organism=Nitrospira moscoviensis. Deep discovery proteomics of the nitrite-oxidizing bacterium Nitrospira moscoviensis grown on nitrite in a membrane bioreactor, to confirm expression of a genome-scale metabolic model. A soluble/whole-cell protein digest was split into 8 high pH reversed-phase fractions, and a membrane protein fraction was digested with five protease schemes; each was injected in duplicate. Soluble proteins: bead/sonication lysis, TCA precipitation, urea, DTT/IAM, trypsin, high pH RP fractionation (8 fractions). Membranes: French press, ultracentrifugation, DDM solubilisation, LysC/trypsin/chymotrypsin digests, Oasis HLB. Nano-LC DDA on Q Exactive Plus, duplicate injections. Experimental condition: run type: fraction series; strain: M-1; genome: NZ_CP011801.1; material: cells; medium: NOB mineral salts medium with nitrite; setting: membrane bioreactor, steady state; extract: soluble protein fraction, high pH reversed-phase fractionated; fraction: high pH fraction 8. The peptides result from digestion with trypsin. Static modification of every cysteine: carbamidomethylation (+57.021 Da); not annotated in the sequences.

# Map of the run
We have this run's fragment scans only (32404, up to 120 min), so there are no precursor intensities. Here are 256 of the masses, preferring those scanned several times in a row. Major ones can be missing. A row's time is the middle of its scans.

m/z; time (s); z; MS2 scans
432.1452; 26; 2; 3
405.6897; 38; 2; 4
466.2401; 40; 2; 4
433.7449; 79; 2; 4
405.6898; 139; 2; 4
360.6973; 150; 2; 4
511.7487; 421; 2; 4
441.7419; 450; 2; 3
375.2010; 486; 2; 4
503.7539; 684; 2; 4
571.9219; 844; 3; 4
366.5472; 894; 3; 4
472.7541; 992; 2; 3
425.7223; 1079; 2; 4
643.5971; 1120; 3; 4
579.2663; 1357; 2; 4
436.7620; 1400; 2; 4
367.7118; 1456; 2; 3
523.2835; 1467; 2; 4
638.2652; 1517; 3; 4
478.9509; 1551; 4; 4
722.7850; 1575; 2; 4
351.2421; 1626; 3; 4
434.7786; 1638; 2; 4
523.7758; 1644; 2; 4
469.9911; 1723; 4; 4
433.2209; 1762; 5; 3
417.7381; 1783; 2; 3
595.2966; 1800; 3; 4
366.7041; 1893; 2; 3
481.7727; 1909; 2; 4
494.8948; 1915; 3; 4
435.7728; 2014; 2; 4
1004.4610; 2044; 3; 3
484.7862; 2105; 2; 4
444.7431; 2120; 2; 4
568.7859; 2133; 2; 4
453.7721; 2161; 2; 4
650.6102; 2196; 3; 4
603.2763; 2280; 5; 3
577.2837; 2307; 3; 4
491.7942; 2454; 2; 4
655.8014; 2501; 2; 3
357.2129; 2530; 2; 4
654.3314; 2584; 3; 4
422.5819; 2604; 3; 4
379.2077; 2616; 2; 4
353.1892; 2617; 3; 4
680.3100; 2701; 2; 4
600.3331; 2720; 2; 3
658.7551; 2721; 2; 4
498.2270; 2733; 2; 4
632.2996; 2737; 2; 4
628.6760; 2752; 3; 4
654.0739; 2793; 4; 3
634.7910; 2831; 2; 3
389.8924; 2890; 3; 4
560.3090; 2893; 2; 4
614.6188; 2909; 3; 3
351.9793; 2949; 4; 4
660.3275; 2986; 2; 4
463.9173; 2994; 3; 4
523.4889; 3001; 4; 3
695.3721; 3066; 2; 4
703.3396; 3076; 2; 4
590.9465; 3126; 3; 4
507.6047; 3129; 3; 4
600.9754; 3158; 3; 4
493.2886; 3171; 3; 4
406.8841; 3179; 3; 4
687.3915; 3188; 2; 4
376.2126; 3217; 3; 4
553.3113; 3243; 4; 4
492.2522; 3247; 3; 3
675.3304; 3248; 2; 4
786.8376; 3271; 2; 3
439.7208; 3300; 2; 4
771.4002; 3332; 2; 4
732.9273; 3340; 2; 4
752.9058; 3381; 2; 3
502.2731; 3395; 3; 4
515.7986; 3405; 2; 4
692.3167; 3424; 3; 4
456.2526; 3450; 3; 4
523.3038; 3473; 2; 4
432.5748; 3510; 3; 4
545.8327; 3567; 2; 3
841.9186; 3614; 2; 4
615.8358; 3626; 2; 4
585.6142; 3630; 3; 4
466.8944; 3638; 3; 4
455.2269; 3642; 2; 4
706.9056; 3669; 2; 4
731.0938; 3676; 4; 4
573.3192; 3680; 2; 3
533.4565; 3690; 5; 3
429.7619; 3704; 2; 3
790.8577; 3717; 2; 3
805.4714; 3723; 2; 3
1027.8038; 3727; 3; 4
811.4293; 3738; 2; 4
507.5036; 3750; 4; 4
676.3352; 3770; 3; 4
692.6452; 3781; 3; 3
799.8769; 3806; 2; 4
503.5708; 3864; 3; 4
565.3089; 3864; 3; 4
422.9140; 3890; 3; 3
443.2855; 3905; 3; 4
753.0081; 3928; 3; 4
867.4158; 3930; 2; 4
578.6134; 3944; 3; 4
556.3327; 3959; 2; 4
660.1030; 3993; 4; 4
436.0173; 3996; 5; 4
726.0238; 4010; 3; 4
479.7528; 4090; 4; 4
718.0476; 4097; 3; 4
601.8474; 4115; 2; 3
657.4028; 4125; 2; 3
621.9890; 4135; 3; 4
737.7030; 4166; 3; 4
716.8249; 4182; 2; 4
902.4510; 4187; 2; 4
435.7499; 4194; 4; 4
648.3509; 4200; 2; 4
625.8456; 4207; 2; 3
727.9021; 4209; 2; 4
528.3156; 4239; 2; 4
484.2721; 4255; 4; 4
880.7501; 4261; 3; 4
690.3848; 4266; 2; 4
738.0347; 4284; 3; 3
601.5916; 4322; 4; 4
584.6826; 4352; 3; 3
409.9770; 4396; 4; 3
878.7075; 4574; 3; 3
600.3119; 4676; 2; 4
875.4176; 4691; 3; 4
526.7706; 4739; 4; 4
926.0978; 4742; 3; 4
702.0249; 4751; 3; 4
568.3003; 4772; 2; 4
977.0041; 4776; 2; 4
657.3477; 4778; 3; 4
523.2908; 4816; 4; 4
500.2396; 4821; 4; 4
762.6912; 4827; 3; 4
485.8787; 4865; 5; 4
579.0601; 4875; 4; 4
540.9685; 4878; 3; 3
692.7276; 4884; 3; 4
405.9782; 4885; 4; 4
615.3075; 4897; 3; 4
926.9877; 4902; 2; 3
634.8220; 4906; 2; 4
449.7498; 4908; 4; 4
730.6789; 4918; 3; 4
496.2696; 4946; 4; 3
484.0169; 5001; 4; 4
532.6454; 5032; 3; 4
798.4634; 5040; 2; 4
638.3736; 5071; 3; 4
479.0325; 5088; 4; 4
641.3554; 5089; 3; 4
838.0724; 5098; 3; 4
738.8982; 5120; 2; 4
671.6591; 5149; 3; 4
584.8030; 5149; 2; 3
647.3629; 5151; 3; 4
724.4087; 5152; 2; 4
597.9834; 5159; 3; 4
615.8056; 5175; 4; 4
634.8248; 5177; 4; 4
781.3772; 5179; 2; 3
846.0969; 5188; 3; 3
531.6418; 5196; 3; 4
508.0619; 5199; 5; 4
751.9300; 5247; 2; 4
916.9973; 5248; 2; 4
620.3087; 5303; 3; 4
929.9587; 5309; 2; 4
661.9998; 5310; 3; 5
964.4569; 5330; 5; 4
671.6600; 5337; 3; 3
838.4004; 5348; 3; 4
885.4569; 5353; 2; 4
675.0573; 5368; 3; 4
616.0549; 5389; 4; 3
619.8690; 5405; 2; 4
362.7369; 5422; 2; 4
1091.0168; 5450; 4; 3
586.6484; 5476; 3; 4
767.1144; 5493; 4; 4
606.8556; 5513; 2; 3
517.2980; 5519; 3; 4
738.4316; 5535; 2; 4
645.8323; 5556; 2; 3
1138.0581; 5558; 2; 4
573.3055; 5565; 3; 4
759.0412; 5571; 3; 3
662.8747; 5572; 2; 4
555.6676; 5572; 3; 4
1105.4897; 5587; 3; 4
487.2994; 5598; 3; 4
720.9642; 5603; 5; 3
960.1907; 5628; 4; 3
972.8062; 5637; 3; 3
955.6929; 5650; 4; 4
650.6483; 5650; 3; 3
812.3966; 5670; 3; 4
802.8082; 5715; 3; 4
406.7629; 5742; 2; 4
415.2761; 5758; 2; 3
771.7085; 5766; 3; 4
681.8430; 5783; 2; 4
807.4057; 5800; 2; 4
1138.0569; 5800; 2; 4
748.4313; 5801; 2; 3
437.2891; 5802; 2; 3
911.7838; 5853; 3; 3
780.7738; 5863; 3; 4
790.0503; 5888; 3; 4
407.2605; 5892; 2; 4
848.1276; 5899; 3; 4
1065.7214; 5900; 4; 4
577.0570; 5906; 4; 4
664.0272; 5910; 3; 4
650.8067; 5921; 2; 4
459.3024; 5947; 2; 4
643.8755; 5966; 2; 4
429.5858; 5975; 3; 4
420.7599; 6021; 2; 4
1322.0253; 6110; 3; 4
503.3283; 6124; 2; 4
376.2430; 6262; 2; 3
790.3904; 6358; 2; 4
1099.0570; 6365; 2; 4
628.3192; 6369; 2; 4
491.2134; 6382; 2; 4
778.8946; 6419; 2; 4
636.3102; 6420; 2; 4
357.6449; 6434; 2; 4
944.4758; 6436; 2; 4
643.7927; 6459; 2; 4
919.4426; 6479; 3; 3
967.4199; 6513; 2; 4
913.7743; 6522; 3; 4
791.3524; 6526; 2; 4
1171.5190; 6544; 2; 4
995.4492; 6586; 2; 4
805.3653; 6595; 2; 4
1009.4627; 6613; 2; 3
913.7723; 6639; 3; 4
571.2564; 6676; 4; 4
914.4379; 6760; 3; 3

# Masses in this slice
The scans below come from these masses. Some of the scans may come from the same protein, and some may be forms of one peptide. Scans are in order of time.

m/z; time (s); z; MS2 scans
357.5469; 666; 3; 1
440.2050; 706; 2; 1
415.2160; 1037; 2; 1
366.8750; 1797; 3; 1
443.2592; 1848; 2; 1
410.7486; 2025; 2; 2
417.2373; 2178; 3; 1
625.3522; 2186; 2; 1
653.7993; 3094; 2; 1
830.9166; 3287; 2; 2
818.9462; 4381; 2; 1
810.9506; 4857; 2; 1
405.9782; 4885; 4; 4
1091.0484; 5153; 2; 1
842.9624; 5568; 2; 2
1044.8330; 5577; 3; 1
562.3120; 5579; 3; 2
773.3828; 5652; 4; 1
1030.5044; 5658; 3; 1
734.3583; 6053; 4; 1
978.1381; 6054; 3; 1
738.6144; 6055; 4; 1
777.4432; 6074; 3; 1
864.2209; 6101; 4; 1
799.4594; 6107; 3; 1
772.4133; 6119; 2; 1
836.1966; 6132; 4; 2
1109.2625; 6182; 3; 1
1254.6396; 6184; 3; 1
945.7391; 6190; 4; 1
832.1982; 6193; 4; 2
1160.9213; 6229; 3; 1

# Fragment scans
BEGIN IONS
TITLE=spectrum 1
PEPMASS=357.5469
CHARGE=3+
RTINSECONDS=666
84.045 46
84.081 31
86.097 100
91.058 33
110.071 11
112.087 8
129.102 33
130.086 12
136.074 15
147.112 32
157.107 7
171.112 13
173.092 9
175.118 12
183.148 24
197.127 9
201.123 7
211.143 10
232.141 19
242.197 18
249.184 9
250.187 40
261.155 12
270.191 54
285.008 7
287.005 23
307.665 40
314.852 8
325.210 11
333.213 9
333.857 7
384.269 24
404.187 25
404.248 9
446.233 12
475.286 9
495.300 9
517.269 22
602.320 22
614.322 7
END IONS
Assignments: 147.112 is y1, 333.213 is y3, 404.248 is y4, 270.191 is b2, 495.300 is b4, 129.102 is y1-H2O, 130.086 is y1-NH3, 175.118 is b3-H2O++, 242.197 is a2, 84.045 is imm Q-NH3, 84.081 is imm K-NH3, 86.097 is imm L/I, 112.087 is imm R-NH3
Rank 1: RIPQATASVK
Probability: 99%
Other contenders: none

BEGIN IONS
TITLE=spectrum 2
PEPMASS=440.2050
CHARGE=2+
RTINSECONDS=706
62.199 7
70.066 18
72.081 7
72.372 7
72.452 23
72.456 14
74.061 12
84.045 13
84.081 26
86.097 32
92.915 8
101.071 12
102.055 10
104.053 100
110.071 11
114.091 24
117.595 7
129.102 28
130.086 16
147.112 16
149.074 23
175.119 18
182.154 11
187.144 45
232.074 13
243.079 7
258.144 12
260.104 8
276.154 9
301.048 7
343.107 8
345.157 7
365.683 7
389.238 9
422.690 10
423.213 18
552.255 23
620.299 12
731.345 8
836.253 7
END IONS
Assignments: 147.112 is y1, 276.154 is y2, 389.238 is y3, 620.299 is y5, 260.104 is b2, 129.102 is y1-H2O, 130.086 is y1-NH3, 258.144 is y2-H2O, 731.345 is y6-NH3, 365.683 is y6-H2O++, 243.079 is b2-NH3, 345.157 is int. CAL, 84.045 is imm E-H2O, 84.081 is imm K-NH3, 86.097 is imm L/I, 101.071 is imm Q, 102.055 is imm E, 104.053 is imm M
Rank 1: MQCALEK
Probability: 99%
Other contenders: none

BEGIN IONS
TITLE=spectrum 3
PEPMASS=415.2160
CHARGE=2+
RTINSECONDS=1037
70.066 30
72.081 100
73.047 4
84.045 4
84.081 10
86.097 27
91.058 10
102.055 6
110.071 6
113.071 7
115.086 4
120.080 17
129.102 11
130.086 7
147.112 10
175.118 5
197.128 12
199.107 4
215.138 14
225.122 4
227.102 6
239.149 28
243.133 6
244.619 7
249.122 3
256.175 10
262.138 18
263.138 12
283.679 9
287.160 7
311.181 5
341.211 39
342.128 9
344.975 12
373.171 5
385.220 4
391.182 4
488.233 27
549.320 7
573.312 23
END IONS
Assignments: 147.112 is y1, 262.138 is y2, 391.182 is y3, 488.233 is y4, 244.619 is y4++, 243.133 is b2, 129.102 is y1-H2O, 130.086 is y1-NH3, 373.171 is y3-H2O, 225.122 is b2-H2O, 102.055 is a1, 215.138 is a2, 197.128 is int. VP, 199.107 is int. PE-CO, 227.102 is int. PE, 342.128 is int. PED, 70.066 is imm P, 72.081 is imm V, 84.045 is imm E-H2O, 84.081 is imm K-NH3, 86.097 is imm L/I
Rank 1: ELVPEDK
Probability: 99%
Other contenders: none

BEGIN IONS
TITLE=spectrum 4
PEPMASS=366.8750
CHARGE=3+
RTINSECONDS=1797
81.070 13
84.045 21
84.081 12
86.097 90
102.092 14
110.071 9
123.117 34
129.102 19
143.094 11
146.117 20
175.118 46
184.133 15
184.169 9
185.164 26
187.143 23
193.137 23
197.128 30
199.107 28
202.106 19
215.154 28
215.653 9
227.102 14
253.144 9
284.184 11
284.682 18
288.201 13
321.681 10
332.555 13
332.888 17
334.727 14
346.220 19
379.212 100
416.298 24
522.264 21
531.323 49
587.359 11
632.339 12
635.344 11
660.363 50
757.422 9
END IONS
Relative to scan 3, this peptide measures about 269.19 Da heavier. Shifted by that mass, divided by the ion's charge: that scan's y1 to 416.298 (y3 here), y2 to 531.323 (y4 here), y3 to 660.363 (y5 here), y4 to 757.422 (y6 here), y4++ to 379.212 (y6++ here).
Assignments: 175.118 is y1, 288.201 is y2, 416.298 is y3, 531.323 is y4, 660.363 is y5, 757.422 is y6, 379.212 is y6++, 253.144 is y6+++, 321.681 is y5-H2O++, 197.128 is int. VP, 199.107 is int. PE-CO, 227.102 is int. PE, 84.045 is imm E-H2O, 84.081 is imm K-NH3, 86.097 is imm L/I
Rank 1: ELVPEDKLR
Probability: 99%
Other contenders: none

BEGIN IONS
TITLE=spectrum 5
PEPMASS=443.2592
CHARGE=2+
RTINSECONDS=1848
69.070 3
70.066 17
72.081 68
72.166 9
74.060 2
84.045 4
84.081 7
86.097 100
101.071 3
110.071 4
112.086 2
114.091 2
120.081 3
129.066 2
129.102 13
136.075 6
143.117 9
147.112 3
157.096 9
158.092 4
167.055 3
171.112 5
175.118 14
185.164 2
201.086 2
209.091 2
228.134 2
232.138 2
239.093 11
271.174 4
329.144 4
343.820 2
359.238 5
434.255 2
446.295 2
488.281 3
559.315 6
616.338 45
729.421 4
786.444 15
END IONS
Assignments: 175.118 is y1, 359.238 is y3, 488.281 is y4, 559.315 is y5, 616.338 is y6, 729.421 is y7, 786.444 is y8, 157.096 is b2, 158.092 is y1-NH3, 271.174 is y2-NH3, 129.102 is a2, 434.255 is prec-H2O++, 101.071 is int. GA-CO, 129.066 is int. GA, 143.117 is int. GI-CO, 171.112 is int. GI, 201.086 is int. AE, 228.134 is int. GIG, 329.144 is int. GAEA, 72.081 is imm V, 84.045 is imm E-H2O, 86.097 is imm L/I, 112.086 is imm R-NH3
Rank 1: VGIGAEAIR
Probability: 99%
Other contenders: none

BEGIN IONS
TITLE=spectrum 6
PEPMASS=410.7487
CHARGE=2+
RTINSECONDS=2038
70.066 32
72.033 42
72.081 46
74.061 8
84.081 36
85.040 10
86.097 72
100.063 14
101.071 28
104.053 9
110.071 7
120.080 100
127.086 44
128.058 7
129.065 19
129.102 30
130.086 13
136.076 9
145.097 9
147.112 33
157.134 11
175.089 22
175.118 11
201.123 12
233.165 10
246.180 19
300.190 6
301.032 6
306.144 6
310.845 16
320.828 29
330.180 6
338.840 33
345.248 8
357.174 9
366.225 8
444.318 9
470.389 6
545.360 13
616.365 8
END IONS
Assignments: 147.112 is y1, 246.180 is y2, 345.248 is y3, 444.318 is y4, 545.360 is y5, 129.065 is b2, 129.102 is y1-H2O, 130.086 is y1-NH3, 366.225 is y7-H2O++, 101.071 is a2, 300.190 is int. TVV, 306.144 is int. GFT, 72.081 is imm V, 74.061 is imm T, 84.081 is imm K-NH3, 120.080 is imm F
Rank 1: AGFTVVVK
Probability: 99%
Other contenders: none

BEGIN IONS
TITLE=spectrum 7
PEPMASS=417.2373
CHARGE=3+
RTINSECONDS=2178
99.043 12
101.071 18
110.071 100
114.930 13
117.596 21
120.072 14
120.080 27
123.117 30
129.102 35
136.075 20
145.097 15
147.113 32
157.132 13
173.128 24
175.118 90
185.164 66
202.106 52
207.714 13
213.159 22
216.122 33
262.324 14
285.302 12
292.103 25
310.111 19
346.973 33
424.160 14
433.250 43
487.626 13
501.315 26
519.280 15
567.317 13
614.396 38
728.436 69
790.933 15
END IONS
Assignments: 175.118 is y1, 501.315 is y4, 614.396 is y5, 728.436 is y6, 433.250 is y7++, 519.280 is y9++, 213.159 is b2, 185.164 is a2, 310.111 is int. GDH, 110.071 is imm H
Rank 1: VLGDHNINIVR
Probability: 99%
Other contenders: none

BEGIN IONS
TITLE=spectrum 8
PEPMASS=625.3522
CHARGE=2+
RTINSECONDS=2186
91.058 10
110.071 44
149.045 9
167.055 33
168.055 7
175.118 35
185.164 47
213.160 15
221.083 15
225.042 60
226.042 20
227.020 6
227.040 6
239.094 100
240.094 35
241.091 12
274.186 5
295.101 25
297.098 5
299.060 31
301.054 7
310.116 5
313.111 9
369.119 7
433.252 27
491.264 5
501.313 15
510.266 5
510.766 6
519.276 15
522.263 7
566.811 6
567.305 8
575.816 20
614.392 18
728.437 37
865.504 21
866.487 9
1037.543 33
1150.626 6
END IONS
The same neutral mass as scan 7, at another charge and at about the same time. Shared peaks include scan 7's b2, y1, y4, y5, y6, y7++ and y9++.
Assignments: 175.118 is y1, 274.186 is y2, 501.313 is y4, 614.392 is y5, 728.437 is y6, 865.504 is y7, 433.252 is y7++, 1037.543 is y9, 519.276 is y9++, 1150.626 is y10, 575.816 is y10++, 213.160 is b2, 522.263 is b5, 510.266 is y9-H2O++, 510.766 is y9-NH3++, 566.811 is y10-H2O++, 567.305 is y10-NH3++, 185.164 is a2, 310.116 is int. GDH, 110.071 is imm H
Rank 1: VLGDHNINIVR
Probability: 99%
Other contenders: none

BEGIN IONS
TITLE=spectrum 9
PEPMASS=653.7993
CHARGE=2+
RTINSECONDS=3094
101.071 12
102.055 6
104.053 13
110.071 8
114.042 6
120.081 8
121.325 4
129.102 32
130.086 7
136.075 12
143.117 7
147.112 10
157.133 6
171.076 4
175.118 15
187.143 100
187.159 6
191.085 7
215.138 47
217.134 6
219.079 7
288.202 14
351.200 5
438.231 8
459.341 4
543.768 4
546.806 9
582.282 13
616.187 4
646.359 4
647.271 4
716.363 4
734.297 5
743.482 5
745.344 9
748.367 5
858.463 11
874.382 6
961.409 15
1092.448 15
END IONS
Assignments: 147.112 is y1, 351.200 is y3, 438.231 is y4, 582.282 is y6, 745.344 is y7, 874.382 is y8, 961.409 is y9, 1092.448 is y10, 215.138 is b2, 129.102 is y1-H2O, 130.086 is y1-NH3, 187.143 is a2, 191.085 is int. MS-CO, 219.079 is int. MS, 102.055 is imm E, 104.053 is imm M, 120.081 is imm F, 136.075 is imm Y
Rank 1: TLMSEYGSSGFK
Probability: 99%
Other contenders: none

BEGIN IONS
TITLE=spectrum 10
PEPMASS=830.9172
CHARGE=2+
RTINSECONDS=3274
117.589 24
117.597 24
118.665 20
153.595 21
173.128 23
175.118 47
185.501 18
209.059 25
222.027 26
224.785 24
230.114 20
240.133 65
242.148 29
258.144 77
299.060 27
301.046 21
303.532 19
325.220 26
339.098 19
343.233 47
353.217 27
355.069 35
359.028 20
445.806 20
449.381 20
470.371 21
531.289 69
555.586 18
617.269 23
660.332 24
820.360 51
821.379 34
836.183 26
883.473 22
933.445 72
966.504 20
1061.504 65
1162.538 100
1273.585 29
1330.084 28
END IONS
Assignments: 175.118 is y1, 531.289 is y5, 660.332 is y6, 820.360 is y7, 933.445 is y8, 1061.504 is y9, 1162.538 is y10, 258.144 is b3, 1273.585 is y11-NH3, 240.133 is b3-H2O, 353.217 is b4-H2O, 230.114 is int. QT, 242.148 is int. LQ
Rank 1: LGSLQTQLCEGGIER
Probability: 99%
Other contenders: none

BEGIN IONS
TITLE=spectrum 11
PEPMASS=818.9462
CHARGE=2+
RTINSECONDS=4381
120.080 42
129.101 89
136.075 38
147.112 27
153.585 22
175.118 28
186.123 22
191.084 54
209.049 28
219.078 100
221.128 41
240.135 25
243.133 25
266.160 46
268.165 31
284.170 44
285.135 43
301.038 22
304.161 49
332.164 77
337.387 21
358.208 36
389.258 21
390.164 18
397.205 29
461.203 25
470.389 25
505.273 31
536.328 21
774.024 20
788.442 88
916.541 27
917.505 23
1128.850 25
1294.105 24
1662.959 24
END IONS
Assignments: 147.112 is y1, 284.170 is y2, 788.442 is y6, 916.541 is y7, 219.078 is b2, 332.164 is b3, 461.203 is b4, 129.101 is y1-H2O, 266.160 is y2-H2O, 268.165 is b3-CH4SO, 397.205 is b4-CH4SO, 191.084 is a2, 358.208 is int. PFI, 120.080 is imm F
Rank 1: M(ox)ALELFKPFIFHK
Probability: 99%
Other contenders: none

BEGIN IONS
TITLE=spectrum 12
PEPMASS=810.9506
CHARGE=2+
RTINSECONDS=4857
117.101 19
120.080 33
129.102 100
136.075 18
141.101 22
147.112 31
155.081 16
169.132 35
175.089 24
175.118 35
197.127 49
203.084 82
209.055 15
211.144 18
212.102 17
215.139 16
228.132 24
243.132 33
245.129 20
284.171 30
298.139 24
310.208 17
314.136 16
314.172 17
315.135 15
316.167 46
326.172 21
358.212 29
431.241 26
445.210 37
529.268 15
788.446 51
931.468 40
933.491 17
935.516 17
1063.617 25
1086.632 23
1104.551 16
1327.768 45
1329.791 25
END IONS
Relative to scan 11, the neutral mass is about 15.99 Da lighter. Recurring here: that scan's y1, y2 and y6. Shifted by that mass: that scan's b2 to 203.084, b3 to 316.167, b4 to 445.210.
Assignments: 147.112 is y1, 284.171 is y2, 431.241 is y3, 788.446 is y6, 1063.617 is y8, 203.084 is b2, 316.167 is b3, 445.210 is b4, 129.102 is y1-H2O, 175.089 is a2, 314.172 is int. ALE, 358.212 is int. PFI, 120.080 is imm F
Rank 1: MALELFKPFIFHK
Probability: 98%
Other contenders: none

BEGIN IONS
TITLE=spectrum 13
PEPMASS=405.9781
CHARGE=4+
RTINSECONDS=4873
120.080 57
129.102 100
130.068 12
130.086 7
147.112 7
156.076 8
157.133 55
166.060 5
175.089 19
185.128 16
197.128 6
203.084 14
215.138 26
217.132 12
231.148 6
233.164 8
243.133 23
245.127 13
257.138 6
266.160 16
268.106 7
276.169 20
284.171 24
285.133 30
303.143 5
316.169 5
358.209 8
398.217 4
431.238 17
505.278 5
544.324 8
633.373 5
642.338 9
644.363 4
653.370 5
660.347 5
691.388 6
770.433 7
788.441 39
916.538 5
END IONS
The same neutral mass as scan 12, at another charge and at about the same time. The peaks in common include scan 12's b2, b3, y1, y2, y3 and y6.
Assignments: 147.112 is y1, 284.171 is y2, 431.238 is y3, 544.324 is y4, 691.388 is y5, 788.441 is y6, 916.538 is y7, 653.370 is y10++, 203.084 is b2, 316.169 is b3, 129.102 is y1-H2O, 130.086 is y1-NH3, 266.160 is y2-H2O, 644.363 is y10-H2O++, 175.089 is a2, 358.209 is int. PFI, 398.217 is int. IFH, 505.278 is int. PFIF, 642.338 is int. PFIFH, 120.080 is imm F
Rank 1: MALELFKPFIFHK
Probability: 99%
Other contenders: none

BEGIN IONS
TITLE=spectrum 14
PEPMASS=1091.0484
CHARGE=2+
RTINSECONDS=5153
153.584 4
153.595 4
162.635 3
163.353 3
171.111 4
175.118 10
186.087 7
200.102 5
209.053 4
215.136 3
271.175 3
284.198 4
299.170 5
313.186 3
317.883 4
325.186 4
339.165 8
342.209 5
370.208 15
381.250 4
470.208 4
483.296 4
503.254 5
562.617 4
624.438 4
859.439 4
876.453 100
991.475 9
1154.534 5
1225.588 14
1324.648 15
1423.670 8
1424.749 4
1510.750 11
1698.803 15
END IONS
Assignments: 175.118 is y1, 503.254 is y4, 876.453 is y7, 991.475 is y8, 1154.534 is y9, 1225.588 is y10, 1324.648 is y11, 1510.750 is y13, 1698.803 is y15, 313.186 is b3, 370.208 is b4, 483.296 is b5, 859.439 is y7-NH3, 171.111 is int. GI, 186.087 is int. QG, 200.102 is int. AQ, 299.170 is int. QGI
Rank 1: LAQGIGMSVVAYDPYLAQER
Probability: 99%
Other contenders: none

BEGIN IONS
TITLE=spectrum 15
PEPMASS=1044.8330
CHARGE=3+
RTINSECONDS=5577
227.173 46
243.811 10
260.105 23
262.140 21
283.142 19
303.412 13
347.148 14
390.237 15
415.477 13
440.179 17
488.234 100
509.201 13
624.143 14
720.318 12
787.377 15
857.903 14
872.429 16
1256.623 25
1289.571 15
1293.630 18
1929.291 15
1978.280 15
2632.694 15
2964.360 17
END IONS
Assignments: 262.140 is y2, 488.234 is y4, 872.429 is y16++, 227.173 is b2, 390.237 is b3, 1289.571 is y23-H2O++, 260.105 is int. VC, 440.179 is int. YFE
Rank 1: ILYFESYVCVDPGSTDLSEKELVPEDK
Probability: 60%
Other contenders: none

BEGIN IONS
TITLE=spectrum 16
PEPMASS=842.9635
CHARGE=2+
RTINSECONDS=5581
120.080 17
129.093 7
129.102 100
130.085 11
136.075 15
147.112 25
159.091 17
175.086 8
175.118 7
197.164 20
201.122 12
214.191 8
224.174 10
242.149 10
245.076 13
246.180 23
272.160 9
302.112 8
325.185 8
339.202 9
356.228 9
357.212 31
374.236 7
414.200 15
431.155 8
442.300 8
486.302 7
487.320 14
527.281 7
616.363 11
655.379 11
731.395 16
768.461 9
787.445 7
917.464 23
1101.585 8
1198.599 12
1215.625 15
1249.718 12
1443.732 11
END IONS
Assignments: 147.112 is y1, 246.180 is y2, 374.236 is y3, 487.320 is y4, 616.363 is y5, 731.395 is y6, 917.464 is y7, 1101.585 is y9, 1215.625 is y10, 1443.732 is y12, 357.212 is b3, 655.379 is b6, 768.461 is b7, 1198.599 is b10, 129.102 is y1-H2O, 130.085 is y1-NH3, 356.228 is y3-H2O, 224.174 is b2-H2O, 339.202 is b3-H2O, 214.191 is a2, 242.149 is int. LQ, 245.076 is int. DE, 302.112 is int. WD, 431.155 is int. WDE, 159.091 is imm W
Rank 1: KIDINALWDELQVK
Probability: 99%
Other contenders: none

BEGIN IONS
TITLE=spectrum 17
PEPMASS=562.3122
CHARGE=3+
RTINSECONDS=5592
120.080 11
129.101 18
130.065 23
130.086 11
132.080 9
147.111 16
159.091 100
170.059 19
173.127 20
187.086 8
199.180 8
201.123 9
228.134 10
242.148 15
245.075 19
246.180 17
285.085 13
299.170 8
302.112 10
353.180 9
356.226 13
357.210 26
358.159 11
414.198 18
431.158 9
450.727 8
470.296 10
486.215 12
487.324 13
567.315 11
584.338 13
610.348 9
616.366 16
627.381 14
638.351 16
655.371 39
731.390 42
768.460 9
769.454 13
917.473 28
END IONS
The same neutral mass as scan 16, in a different charge state and at about the same time. Recurring here: scan 16's b6, b7, y1, y2, y4, y5, y6 and y7.
Assignments: 147.111 is y1, 246.180 is y2, 487.324 is y4, 616.366 is y5, 731.390 is y6, 917.473 is y7, 357.210 is b3, 470.296 is b4, 584.338 is b5, 655.371 is b6, 768.460 is b7, 129.101 is y1-H2O, 130.086 is y1-NH3, 356.226 is y3-H2O, 450.727 is y7-NH3++, 567.315 is b5-NH3, 638.351 is b6-NH3, 627.381 is a6, 228.134 is int. IN, 242.148 is int. LQ, 245.075 is int. DE, 299.170 is int. INA, 302.112 is int. WD, 358.159 is int. DEL, 414.198 is int. DINA, 431.158 is int. WDE, 486.215 is int. DELQ, 159.091 is imm W
Rank 1: KIDINALWDELQVK
Probability: 99%
Other contenders: none

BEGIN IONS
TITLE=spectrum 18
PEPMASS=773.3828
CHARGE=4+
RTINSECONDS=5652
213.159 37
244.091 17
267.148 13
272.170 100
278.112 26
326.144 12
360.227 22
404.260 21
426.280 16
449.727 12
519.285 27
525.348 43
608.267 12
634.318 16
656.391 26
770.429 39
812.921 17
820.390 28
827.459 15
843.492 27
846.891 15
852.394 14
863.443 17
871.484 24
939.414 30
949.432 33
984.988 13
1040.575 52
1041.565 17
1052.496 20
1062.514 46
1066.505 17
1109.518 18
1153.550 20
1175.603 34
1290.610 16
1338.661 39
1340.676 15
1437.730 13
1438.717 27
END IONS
Assignments: 608.267 is y5, 852.394 is y7, 939.414 is y8, 1052.496 is y9, 1153.550 is y10, 1290.610 is y11, 846.891 is y15++, 1109.518 is y21++, 426.280 is b4, 525.348 is b5, 656.391 is b6, 770.429 is b7, 871.484 is b8, 326.144 is int. PGGN
Rank 1: RGIVVMNTPGGNTVTTAEHTLSMICAMAR isolated at M+2
Probability: 90%
Other contenders: none

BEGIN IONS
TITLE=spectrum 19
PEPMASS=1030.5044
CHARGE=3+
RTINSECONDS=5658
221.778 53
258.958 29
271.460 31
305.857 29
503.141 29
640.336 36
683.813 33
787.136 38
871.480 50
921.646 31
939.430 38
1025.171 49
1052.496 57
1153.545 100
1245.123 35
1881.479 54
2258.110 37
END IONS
Assignments: 939.430 is y8, 1052.496 is y9, 1153.545 is y10, 871.480 is b8, 640.336 is b13-H2O++
Rank 1: RGIVVMNTPGGNTVTTAEHTLSMICAMAR isolated at M+1
Probability: 55%
Other contenders: none

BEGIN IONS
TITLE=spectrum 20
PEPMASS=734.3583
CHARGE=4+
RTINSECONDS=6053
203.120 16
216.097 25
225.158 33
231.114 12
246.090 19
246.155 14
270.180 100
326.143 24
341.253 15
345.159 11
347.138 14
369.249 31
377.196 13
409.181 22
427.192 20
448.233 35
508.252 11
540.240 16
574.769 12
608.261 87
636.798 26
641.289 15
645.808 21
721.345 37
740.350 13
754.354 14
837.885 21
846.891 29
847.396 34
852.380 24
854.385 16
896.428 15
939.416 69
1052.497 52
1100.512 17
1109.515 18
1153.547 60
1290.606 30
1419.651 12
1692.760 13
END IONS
Assignments: 246.155 is y2, 377.196 is y3, 448.233 is y4, 608.261 is y5, 721.345 is y6, 852.380 is y7, 939.416 is y8, 1052.497 is y9, 1153.547 is y10, 1290.606 is y11, 645.808 is y11++, 1419.651 is y12, 1692.760 is y15, 846.891 is y15++, 896.428 is y16++, 1109.515 is y21++, 270.180 is b3, 369.249 is b4, 636.798 is y11-H2O++, 837.885 is y15-H2O++, 1100.512 is y21-H2O++, 341.253 is a4, 203.120 is int. VM-CO, 216.097 is int. NT, 231.114 is int. VM, 246.090 is int. MN, 326.143 is int. PGGN, 345.159 is int. VMN, 347.138 is int. MNT, 427.192 is int. PGGNT, 847.396 is y15++ isotope
Rank 1: GIVVMNTPGGNTVTTAEHTLSMICAMAR isolated at M+2
Probability: 98%
Other contenders: none

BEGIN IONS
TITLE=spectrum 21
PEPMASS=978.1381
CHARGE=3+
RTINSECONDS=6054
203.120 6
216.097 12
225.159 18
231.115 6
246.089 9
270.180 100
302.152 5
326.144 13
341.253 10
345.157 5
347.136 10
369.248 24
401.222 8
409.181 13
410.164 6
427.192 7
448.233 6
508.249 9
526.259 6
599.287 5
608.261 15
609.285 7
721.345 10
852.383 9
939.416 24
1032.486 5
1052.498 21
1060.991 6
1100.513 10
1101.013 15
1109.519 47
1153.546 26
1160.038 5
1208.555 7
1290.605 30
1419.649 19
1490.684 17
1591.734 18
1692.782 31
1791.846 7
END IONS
Assignments: 448.233 is y4, 608.261 is y5, 721.345 is y6, 852.383 is y7, 939.416 is y8, 1052.498 is y9, 1153.546 is y10, 1290.605 is y11, 1419.649 is y12, 1490.684 is y13, 1591.734 is y14, 1692.782 is y15, 1791.846 is y16, 1032.486 is y19++, 1060.991 is y20++, 1109.519 is y21++, 1160.038 is y22++, 270.180 is b3, 369.248 is b4, 1100.513 is y21-H2O++, 1101.013 is y21-NH3++, 1208.555 is y23-NH3++, 341.253 is a4, 203.120 is int. VM-CO, 216.097 is int. NT, 231.115 is int. VM, 246.089 is int. MN, 326.144 is int. PGGN, 345.157 is int. VMN, 347.136 is int. MNT, 427.192 is int. PGGNT, 526.259 is int. PGGNTV
Rank 1: GIVVMNTPGGNTVTTAEHTLSMICAMAR
Probability: 99%
Other contenders: none

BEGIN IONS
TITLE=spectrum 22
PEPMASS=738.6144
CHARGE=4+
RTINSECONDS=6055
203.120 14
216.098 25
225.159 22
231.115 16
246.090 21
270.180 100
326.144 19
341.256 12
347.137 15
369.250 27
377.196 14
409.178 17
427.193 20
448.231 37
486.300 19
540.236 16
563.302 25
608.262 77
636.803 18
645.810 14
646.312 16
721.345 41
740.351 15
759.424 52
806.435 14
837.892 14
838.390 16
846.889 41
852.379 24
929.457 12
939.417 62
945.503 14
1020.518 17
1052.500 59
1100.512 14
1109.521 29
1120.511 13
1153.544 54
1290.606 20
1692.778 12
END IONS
Assignments: 377.196 is y3, 448.231 is y4, 608.262 is y5, 721.345 is y6, 852.379 is y7, 939.417 is y8, 1052.500 is y9, 1153.544 is y10, 1290.606 is y11, 645.810 is y11++, 1692.778 is y15, 846.889 is y15++, 1109.521 is y21++, 270.180 is b3, 369.250 is b4, 636.803 is y11-H2O++, 837.892 is y15-H2O++, 1100.512 is y21-H2O++, 341.256 is a4, 216.098 is int. NT, 326.144 is int. PGGN, 427.193 is int. PGGNT, 646.312 is y11++ isotope, 838.390 is y15-H2O++ isotope
Rank 1: GIVVM(ox)NTPGGNTVTTAEHTLSMICAMAR isolated at M+3
Probability: 85%
Other contenders: GIVVM(ox)N(deam)TPGGNTVTTAEHTLSMICAMAR isolated at M+2 5%

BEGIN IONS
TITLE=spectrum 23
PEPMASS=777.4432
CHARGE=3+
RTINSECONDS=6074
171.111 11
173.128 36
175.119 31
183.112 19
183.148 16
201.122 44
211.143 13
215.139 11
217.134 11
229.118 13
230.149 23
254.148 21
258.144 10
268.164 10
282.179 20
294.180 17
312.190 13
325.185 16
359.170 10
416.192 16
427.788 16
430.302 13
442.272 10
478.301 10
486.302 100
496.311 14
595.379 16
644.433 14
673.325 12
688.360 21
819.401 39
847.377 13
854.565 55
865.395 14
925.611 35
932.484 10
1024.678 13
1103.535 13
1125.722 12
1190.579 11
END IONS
Assignments: 430.302 is y4, 644.433 is y6, 854.565 is y8, 427.788 is y8++, 925.611 is y9, 1024.678 is y10, 1125.722 is y11, 201.122 is b2, 865.395 is b8, 183.112 is b2-H2O, 282.179 is b3-H2O, 847.377 is b8-H2O, 173.128 is a2, 268.164 is int. VAP, 294.180 is int. PLT-H2O, 312.190 is int. PLT, 496.311 is int. PLTIA, 595.379 is int. PLTIAV
Rank 1: VTVEYSGEVAGLTVAPLTIAVLK
Probability: 90%
Other contenders: none

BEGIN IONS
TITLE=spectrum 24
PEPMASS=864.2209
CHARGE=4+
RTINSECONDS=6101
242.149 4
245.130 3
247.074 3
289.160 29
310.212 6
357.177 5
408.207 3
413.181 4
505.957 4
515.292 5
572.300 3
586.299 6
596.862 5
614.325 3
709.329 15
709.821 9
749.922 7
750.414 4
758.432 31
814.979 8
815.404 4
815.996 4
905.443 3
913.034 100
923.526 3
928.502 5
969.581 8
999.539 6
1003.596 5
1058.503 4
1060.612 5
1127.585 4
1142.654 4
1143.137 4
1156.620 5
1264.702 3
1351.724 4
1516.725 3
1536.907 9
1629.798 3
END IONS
Assignments: 289.160 is y3, 614.325 is y6, 923.526 is y9, 596.862 is y11++, 758.432 is y14++, 505.957 is y14+++, 814.979 is y15++, 913.034 is y17++, 969.581 is y18++, 515.292 is b5, 1058.503 is b9, 586.299 is b10++, 709.329 is b12++, 1516.725 is b13, 1629.798 is b14, 815.404 is b14++, 749.922 is y14-NH3++, 245.130 is int. MI, 247.074 is int. MD, 310.212 is int. VIP, 413.181 is int. PEW
Rank 1: KSGNKPEWMIMDVIPVLPPELRPLVPLDGGR
Probability: 90%
Other contenders: none
Looks chimeric with: HSYISGVALAQISGFGPTGYLLALR/3 at m/z 864.47, with 1060.612 is y10, 1127.585 is b11, 1264.702 is y12, 1351.724 is y13

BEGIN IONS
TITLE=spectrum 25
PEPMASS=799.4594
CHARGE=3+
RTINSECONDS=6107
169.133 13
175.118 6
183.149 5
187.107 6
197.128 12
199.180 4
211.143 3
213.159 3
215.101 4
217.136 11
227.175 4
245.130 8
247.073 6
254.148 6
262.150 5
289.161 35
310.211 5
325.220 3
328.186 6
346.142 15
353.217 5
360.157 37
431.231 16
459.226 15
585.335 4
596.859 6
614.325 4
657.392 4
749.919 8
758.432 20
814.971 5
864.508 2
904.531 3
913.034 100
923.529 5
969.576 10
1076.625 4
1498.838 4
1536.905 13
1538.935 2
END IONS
Compared with scan 24, this peptide measures about 1057.50 Da lighter. Recurring here: scan 24's y3, y6, y9, y11++, y14++, y15++, y17++ and y18++. Moved by the same mass: scan 24's b13 to 459.226 (b4 here).
Assignments: 175.118 is y1, 289.161 is y3, 614.325 is y6, 923.529 is y9, 596.859 is y11++, 758.432 is y14++, 814.971 is y15++, 864.508 is y16++, 913.034 is y17++, 969.576 is y18++, 1076.625 is y20++, 245.130 is b2, 360.157 is b3, 459.226 is b4, 1498.838 is y14-NH3, 749.919 is y14-NH3++, 217.136 is a2, 431.231 is a4, 169.133 is int. PV-CO, 183.149 is int. IP-CO, 187.107 is int. DV-CO, 197.128 is int. PV, 211.143 is int. IP, 213.159 is int. VI, 215.101 is int. DV, 247.073 is int. MD, 310.211 is int. VIP, 328.186 is int. DVI, 346.142 is int. MDV
Rank 1: IMDVIPVLPPELRPLVPLDGGR
Probability: 99%
Other contenders: none

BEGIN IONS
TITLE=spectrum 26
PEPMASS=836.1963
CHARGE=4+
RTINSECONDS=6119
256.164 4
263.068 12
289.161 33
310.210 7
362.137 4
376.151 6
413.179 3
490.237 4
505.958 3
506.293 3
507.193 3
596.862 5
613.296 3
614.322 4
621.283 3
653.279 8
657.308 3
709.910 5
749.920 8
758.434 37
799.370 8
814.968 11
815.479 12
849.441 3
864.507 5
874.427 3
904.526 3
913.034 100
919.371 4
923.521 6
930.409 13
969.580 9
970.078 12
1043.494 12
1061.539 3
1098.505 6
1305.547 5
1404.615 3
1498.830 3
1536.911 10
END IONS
Compared with scan 24, the neutral mass is about 112.10 Da lighter. Shared peaks include scan 24's y6, y9, y11++, y14++, y14+++, y15++, y17++ and y18++. Shifted by that mass, divided by the ion's charge: scan 24's b12++ to 653.279 (b11++ here), b13 to 1404.615 (b12 here).
Assignments: 289.161 is y3, 614.322 is y6, 923.521 is y9, 596.862 is y11++, 709.910 is y13++, 758.434 is y14++, 505.958 is y14+++, 814.968 is y15++, 864.507 is y16++, 913.034 is y17++, 969.580 is y18++, 613.296 is b6, 799.370 is b7, 930.409 is b8, 1043.494 is b9, 1305.547 is b11, 653.279 is b11++, 1404.615 is b12, 1498.830 is y14-NH3, 749.920 is y14-NH3++, 904.526 is y17-NH3++, 263.068 is int. M(ox)D, 310.210 is int. VIP, 362.137 is int. M(ox)DV, 376.151 is int. IM(ox)D, 413.179 is int. PEW, 507.193 is int. MIM(ox)D, 657.308 is int. PEWMI, 506.293 is y14+++ isotope, 970.078 is y18++ isotope
Rank 1: SGNKPEWMIM(ox)DVIPVLPPELRPLVPLDGGR
Probability: 99%
Other contenders: none

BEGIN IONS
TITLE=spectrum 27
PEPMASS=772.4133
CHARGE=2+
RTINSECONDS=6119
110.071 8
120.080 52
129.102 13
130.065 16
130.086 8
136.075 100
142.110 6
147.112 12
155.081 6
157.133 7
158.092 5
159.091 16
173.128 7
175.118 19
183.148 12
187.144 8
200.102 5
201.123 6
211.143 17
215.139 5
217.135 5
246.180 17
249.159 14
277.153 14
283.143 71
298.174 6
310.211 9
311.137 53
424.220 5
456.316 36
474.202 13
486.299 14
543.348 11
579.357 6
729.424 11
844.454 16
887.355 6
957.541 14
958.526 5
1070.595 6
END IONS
Assignments: 147.112 is y1, 246.180 is y2, 456.316 is y4, 543.348 is y5, 729.424 is y6, 844.454 is y7, 957.541 is y8, 311.137 is b2, 474.202 is b3, 129.102 is y1-H2O, 130.086 is y1-NH3, 283.143 is a2, 183.148 is int. PI-CO, 211.143 is int. PI, 249.159 is int. YL-CO, 277.153 is int. YL, 298.174 is int. SPI, 310.211 is int. PIV, 424.220 is int. FYL, 120.080 is imm F, 136.075 is imm Y, 159.091 is imm W
Rank 1: YFYLLDWSPIVK
Probability: 99%
Other contenders: none

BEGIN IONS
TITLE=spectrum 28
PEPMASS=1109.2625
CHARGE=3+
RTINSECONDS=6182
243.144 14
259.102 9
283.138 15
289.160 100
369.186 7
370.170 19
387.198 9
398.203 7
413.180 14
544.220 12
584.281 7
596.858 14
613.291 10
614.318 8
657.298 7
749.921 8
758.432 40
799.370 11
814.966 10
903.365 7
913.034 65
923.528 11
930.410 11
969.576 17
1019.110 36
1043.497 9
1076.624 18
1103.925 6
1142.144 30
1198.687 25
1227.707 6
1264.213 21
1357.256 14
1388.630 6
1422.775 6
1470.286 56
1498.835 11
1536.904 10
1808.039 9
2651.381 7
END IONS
Compared with scan 26, the neutral mass is about 15.99 Da lighter. Recurring here: that scan's b9, y3, y6, y9, y11++, y14++, y17++ and y18++. Shifted by that mass: that scan's b12 to 1388.630.
Assignments: 289.160 is y3, 614.318 is y6, 923.528 is y9, 596.858 is y11++, 758.432 is y14++, 913.034 is y17++, 969.576 is y18++, 1019.110 is y19++, 1076.624 is y20++, 1142.144 is y21++, 1198.687 is y22++, 1264.213 is y23++, 1357.256 is y24++, 1470.286 is y26++, 259.102 is b3, 387.198 is b4, 613.291 is b6, 799.370 is b7, 930.410 is b8, 1043.497 is b9, 1388.630 is b12, 1498.835 is y14-NH3, 749.921 is y14-NH3++, 1808.039 is y17-NH3, 369.186 is b4-H2O, 370.170 is b4-NH3, 243.144 is int. NK, 413.180 is int. PEW, 544.220 is int. PEWM
Rank 1: SGNKPEWMIMDVIPVLPPELRPLVPLDGGR
Probability: 99%
Other contenders: none

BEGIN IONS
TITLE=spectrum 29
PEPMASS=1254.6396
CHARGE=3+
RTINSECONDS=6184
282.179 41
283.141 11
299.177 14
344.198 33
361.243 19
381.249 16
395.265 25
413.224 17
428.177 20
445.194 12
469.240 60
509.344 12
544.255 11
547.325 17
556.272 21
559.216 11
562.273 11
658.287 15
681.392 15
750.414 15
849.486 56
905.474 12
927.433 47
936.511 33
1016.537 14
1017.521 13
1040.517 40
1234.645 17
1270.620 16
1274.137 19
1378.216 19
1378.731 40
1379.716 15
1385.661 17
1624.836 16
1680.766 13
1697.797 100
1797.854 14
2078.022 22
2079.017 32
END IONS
Assignments: 361.243 is y3, 547.325 is y4, 927.433 is y7, 1040.517 is y8, 1270.620 is y10, 1385.661 is y11, 1697.797 is y14, 2078.022 is y18, 344.198 is b3, 562.273 is b5, 1016.537 is b9, 1680.766 is y14-NH3, 544.255 is b5-H2O, 282.179 is int. PIA, 381.249 is int. PIAV, 428.177 is int. PSQD, 469.240 is int. PAN(deam)GK, 559.216 is int. PSQDM, 658.287 is int. PSQDMV, 2079.017 is y18 isotope
Rank 1: VLMMSINNILSPAN(deam)GKPIAVPSQDMVLGCYWLTK
Probability: 55%
Other contenders: VLMMSIN(deam)NILSPANGKPIAVPSQDMVLGCYWLTK 15%; VLMMSINNILSPANGKPIAVPSQDMVLGCYWLTK isolated at M+1 10%; VLMMSINN(deam)ILSPANGKPIAVPSQDMVLGCYWLTK 10%

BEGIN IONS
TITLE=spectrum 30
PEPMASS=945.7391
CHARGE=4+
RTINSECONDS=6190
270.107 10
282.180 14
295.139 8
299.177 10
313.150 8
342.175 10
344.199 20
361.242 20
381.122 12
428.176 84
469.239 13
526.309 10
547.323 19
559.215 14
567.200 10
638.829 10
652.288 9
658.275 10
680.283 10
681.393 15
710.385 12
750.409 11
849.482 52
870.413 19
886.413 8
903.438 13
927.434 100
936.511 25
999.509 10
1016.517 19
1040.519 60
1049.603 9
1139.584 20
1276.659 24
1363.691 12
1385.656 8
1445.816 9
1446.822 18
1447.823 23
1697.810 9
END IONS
Assignments: 361.242 is y3, 547.323 is y4, 710.385 is y5, 870.413 is y6, 927.434 is y7, 1040.519 is y8, 1139.584 is y9, 344.199 is b3, 903.438 is b8, 1016.517 is b9, 886.413 is b8-NH3, 282.180 is int. PIA, 295.139 is int. PSQ-H2O, 313.150 is int. PSQ, 342.175 is int. INN, 381.122 is int. GCY, 428.176 is int. PSQD, 567.200 is int. GCYW
Rank 1: VLMMSINNILSPANGKPIAVPSQDM(ox)VLGCYWLTK isolated at M+3
Probability: 50%
Other contenders: VLMMSINNILSPANGKP(ox)IAVPSQDMVLGCYWLTK isolated at M+3 10%; VLMMSINNILSP(ox)ANGKPIAVPSQDMVLGCYWLTK isolated at M+3 10%; VLMMSINNILSPAN(deam)GKPIAVPSQDM(ox)VLGCYWLTK isolated at M+2 10%

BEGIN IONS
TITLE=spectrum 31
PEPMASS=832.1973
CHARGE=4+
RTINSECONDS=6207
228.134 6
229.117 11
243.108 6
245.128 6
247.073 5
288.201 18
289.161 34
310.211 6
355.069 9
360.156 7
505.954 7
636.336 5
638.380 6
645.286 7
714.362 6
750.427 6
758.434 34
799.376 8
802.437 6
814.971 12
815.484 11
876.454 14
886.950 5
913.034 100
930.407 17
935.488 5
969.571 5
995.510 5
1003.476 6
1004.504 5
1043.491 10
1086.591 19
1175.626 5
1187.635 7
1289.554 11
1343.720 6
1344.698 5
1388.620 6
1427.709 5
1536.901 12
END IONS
The same neutral mass as scan 28, at another charge and at about the same time. Shared peaks include that scan's b7, b8, b9, b12, y3, y14++, y17++ and y18++.
Assignments: 289.161 is y3, 758.434 is y14++, 505.954 is y14+++, 814.971 is y15++, 913.034 is y17++, 969.571 is y18++, 799.376 is b7, 930.407 is b8, 1043.491 is b9, 1289.554 is b11, 645.286 is b11++, 1388.620 is b12, 229.117 is int. LD, 247.073 is int. MD, 310.211 is int. VIP, 360.156 is int. IMD
Rank 1: SGNKPEWMIMDVIPVLPPELRPLVPLDGGR
Probability: 90%
Other contenders: none

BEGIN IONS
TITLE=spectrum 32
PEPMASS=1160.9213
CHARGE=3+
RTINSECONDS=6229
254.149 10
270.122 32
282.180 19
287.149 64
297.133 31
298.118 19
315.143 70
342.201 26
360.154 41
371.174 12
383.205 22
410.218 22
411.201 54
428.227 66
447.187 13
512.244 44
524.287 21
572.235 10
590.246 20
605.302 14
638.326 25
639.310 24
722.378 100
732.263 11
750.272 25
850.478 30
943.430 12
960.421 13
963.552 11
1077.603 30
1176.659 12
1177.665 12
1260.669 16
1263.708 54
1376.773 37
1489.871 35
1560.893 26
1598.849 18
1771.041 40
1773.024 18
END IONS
Assignments: 512.244 is y4, 722.378 is y6, 850.478 is y7, 963.552 is y8, 1077.603 is y9, 1176.659 is y10, 1263.708 is y11, 1376.773 is y12, 1489.871 is y13, 1560.893 is y14, 1771.041 is y16, 1260.669 is y22++, 315.143 is b2, 428.227 is b3, 297.133 is b2-H2O, 298.118 is b2-NH3, 410.218 is b3-H2O, 411.201 is b3-NH3, 524.287 is b4-NH3, 638.326 is b5-H2O, 639.310 is b5-NH3, 943.430 is b8-H2O, 287.149 is a2, 282.180 is int. PIA, 342.201 is int. IID, 360.154 is int. IDM, 371.174 is int. CPI, 447.187 is int. IDMS, 590.246 is int. PFDTE, 605.302 is int. PIHQE, 750.272 is int. PFDTEC, 1177.665 is y10 isotope
Rank 1: QWIIDMSSPFDTECPIALLSVNLKPIHQEV
Probability: 90%
Other contenders: none

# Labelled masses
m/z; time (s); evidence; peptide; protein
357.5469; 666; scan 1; RIPQATASVK; serA
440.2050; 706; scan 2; MQCALEK; serA
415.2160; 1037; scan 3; ELVPEDK; rpoC
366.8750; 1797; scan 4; ELVPEDKLR; rpoC
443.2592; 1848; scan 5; VGIGAEAIR; rpoC
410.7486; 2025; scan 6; AGFTVVVK; serA
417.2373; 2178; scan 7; VLGDHNINIVR; serA
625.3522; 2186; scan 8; VLGDHNINIVR; serA
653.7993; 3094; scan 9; TLMSEYGSSGFK; rpoC
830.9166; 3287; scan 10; LGSLQTQLCEGGIER; serA
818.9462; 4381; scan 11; M(ox)ALELFKPFIFHK; rpoC
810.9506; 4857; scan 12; MALELFKPFIFHK; rpoC
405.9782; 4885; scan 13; MALELFKPFIFHK; rpoC
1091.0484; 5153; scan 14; LAQGIGMSVVAYDPYLAQER; serA
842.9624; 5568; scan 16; KIDINALWDELQVK; rpoC
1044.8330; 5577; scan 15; ILYFESYVCVDPGSTDLSEKELVPEDK (uncertain); rpoC, if the peptide is right
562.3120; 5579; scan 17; KIDINALWDELQVK; rpoC
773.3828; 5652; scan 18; RGIVVMNTPGGNTVTTAEHTLSMICAMAR isolated at M+2; serA
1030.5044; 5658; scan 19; RGIVVMNTPGGNTVTTAEHTLSMICAMAR isolated at M+1 (uncertain); serA, if the peptide is right
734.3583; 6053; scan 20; GIVVMNTPGGNTVTTAEHTLSMICAMAR isolated at M+2; serA
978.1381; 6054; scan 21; GIVVMNTPGGNTVTTAEHTLSMICAMAR; serA
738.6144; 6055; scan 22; GIVVM(ox)NTPGGNTVTTAEHTLSMICAMAR isolated at M+3; serA
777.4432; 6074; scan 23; VTVEYSGEVAGLTVAPLTIAVLK; serA
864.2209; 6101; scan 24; KSGNKPEWMIMDVIPVLPPELRPLVPLDGGR; rpoC
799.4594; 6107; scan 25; IMDVIPVLPPELRPLVPLDGGR; rpoC
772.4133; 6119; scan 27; YFYLLDWSPIVK; Tn7-like transposition protein A (A0A0K2GJ44)
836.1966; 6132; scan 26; SGNKPEWMIM(ox)DVIPVLPPELRPLVPLDGGR; rpoC
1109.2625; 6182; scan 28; SGNKPEWMIMDVIPVLPPELRPLVPLDGGR; rpoC
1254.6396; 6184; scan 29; VLMMSINNILSPAN(deam)GKPIAVPSQDMVLGCYWLTK (uncertain); rpoC
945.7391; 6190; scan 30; VLMMSINNILSPANGKPIAVPSQDM(ox)VLGCYWLTK isolated at M+3 (modification uncertain); rpoC
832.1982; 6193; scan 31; SGNKPEWMIMDVIPVLPPELRPLVPLDGGR; rpoC
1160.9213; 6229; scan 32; QWIIDMSSPFDTECPIALLSVNLKPIHQEV; Tn7-like transposition protein A (A0A0K2GJ44)

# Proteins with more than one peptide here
- Scans 1, 2, 6, 7, 8, 10, 14, 18, 20, 21, 22 and 23: 9 peptides of D-3-phosphoglycerate dehydrogenase (serA, A0A0K2GHQ9). These scans cover residues 24-31, 89-127, 161-180, 338-375 and 476-493 of its 531 residues. Scan 19 may belong here too.
- Scans 3, 4, 5, 9, 11, 12, 13, 16, 17, 24, 25, 26, 28, 29, 30 and 31: 10 peptides of DNA-directed RNA polymerase subunit beta' (rpoC, A0A0K2G9J9). These scans cover residues 158-187, 192-205, 230-260, 373-385 and 483-516 of its 1395 residues. Scan 15 may belong here too.
- Scans 27 and 32: 2 peptides of Tn7-like transposition protein A (NITMOv2_4280, A0A0K2GJ44). These scans cover residues 67-78 and 248-277 of its 277 residues.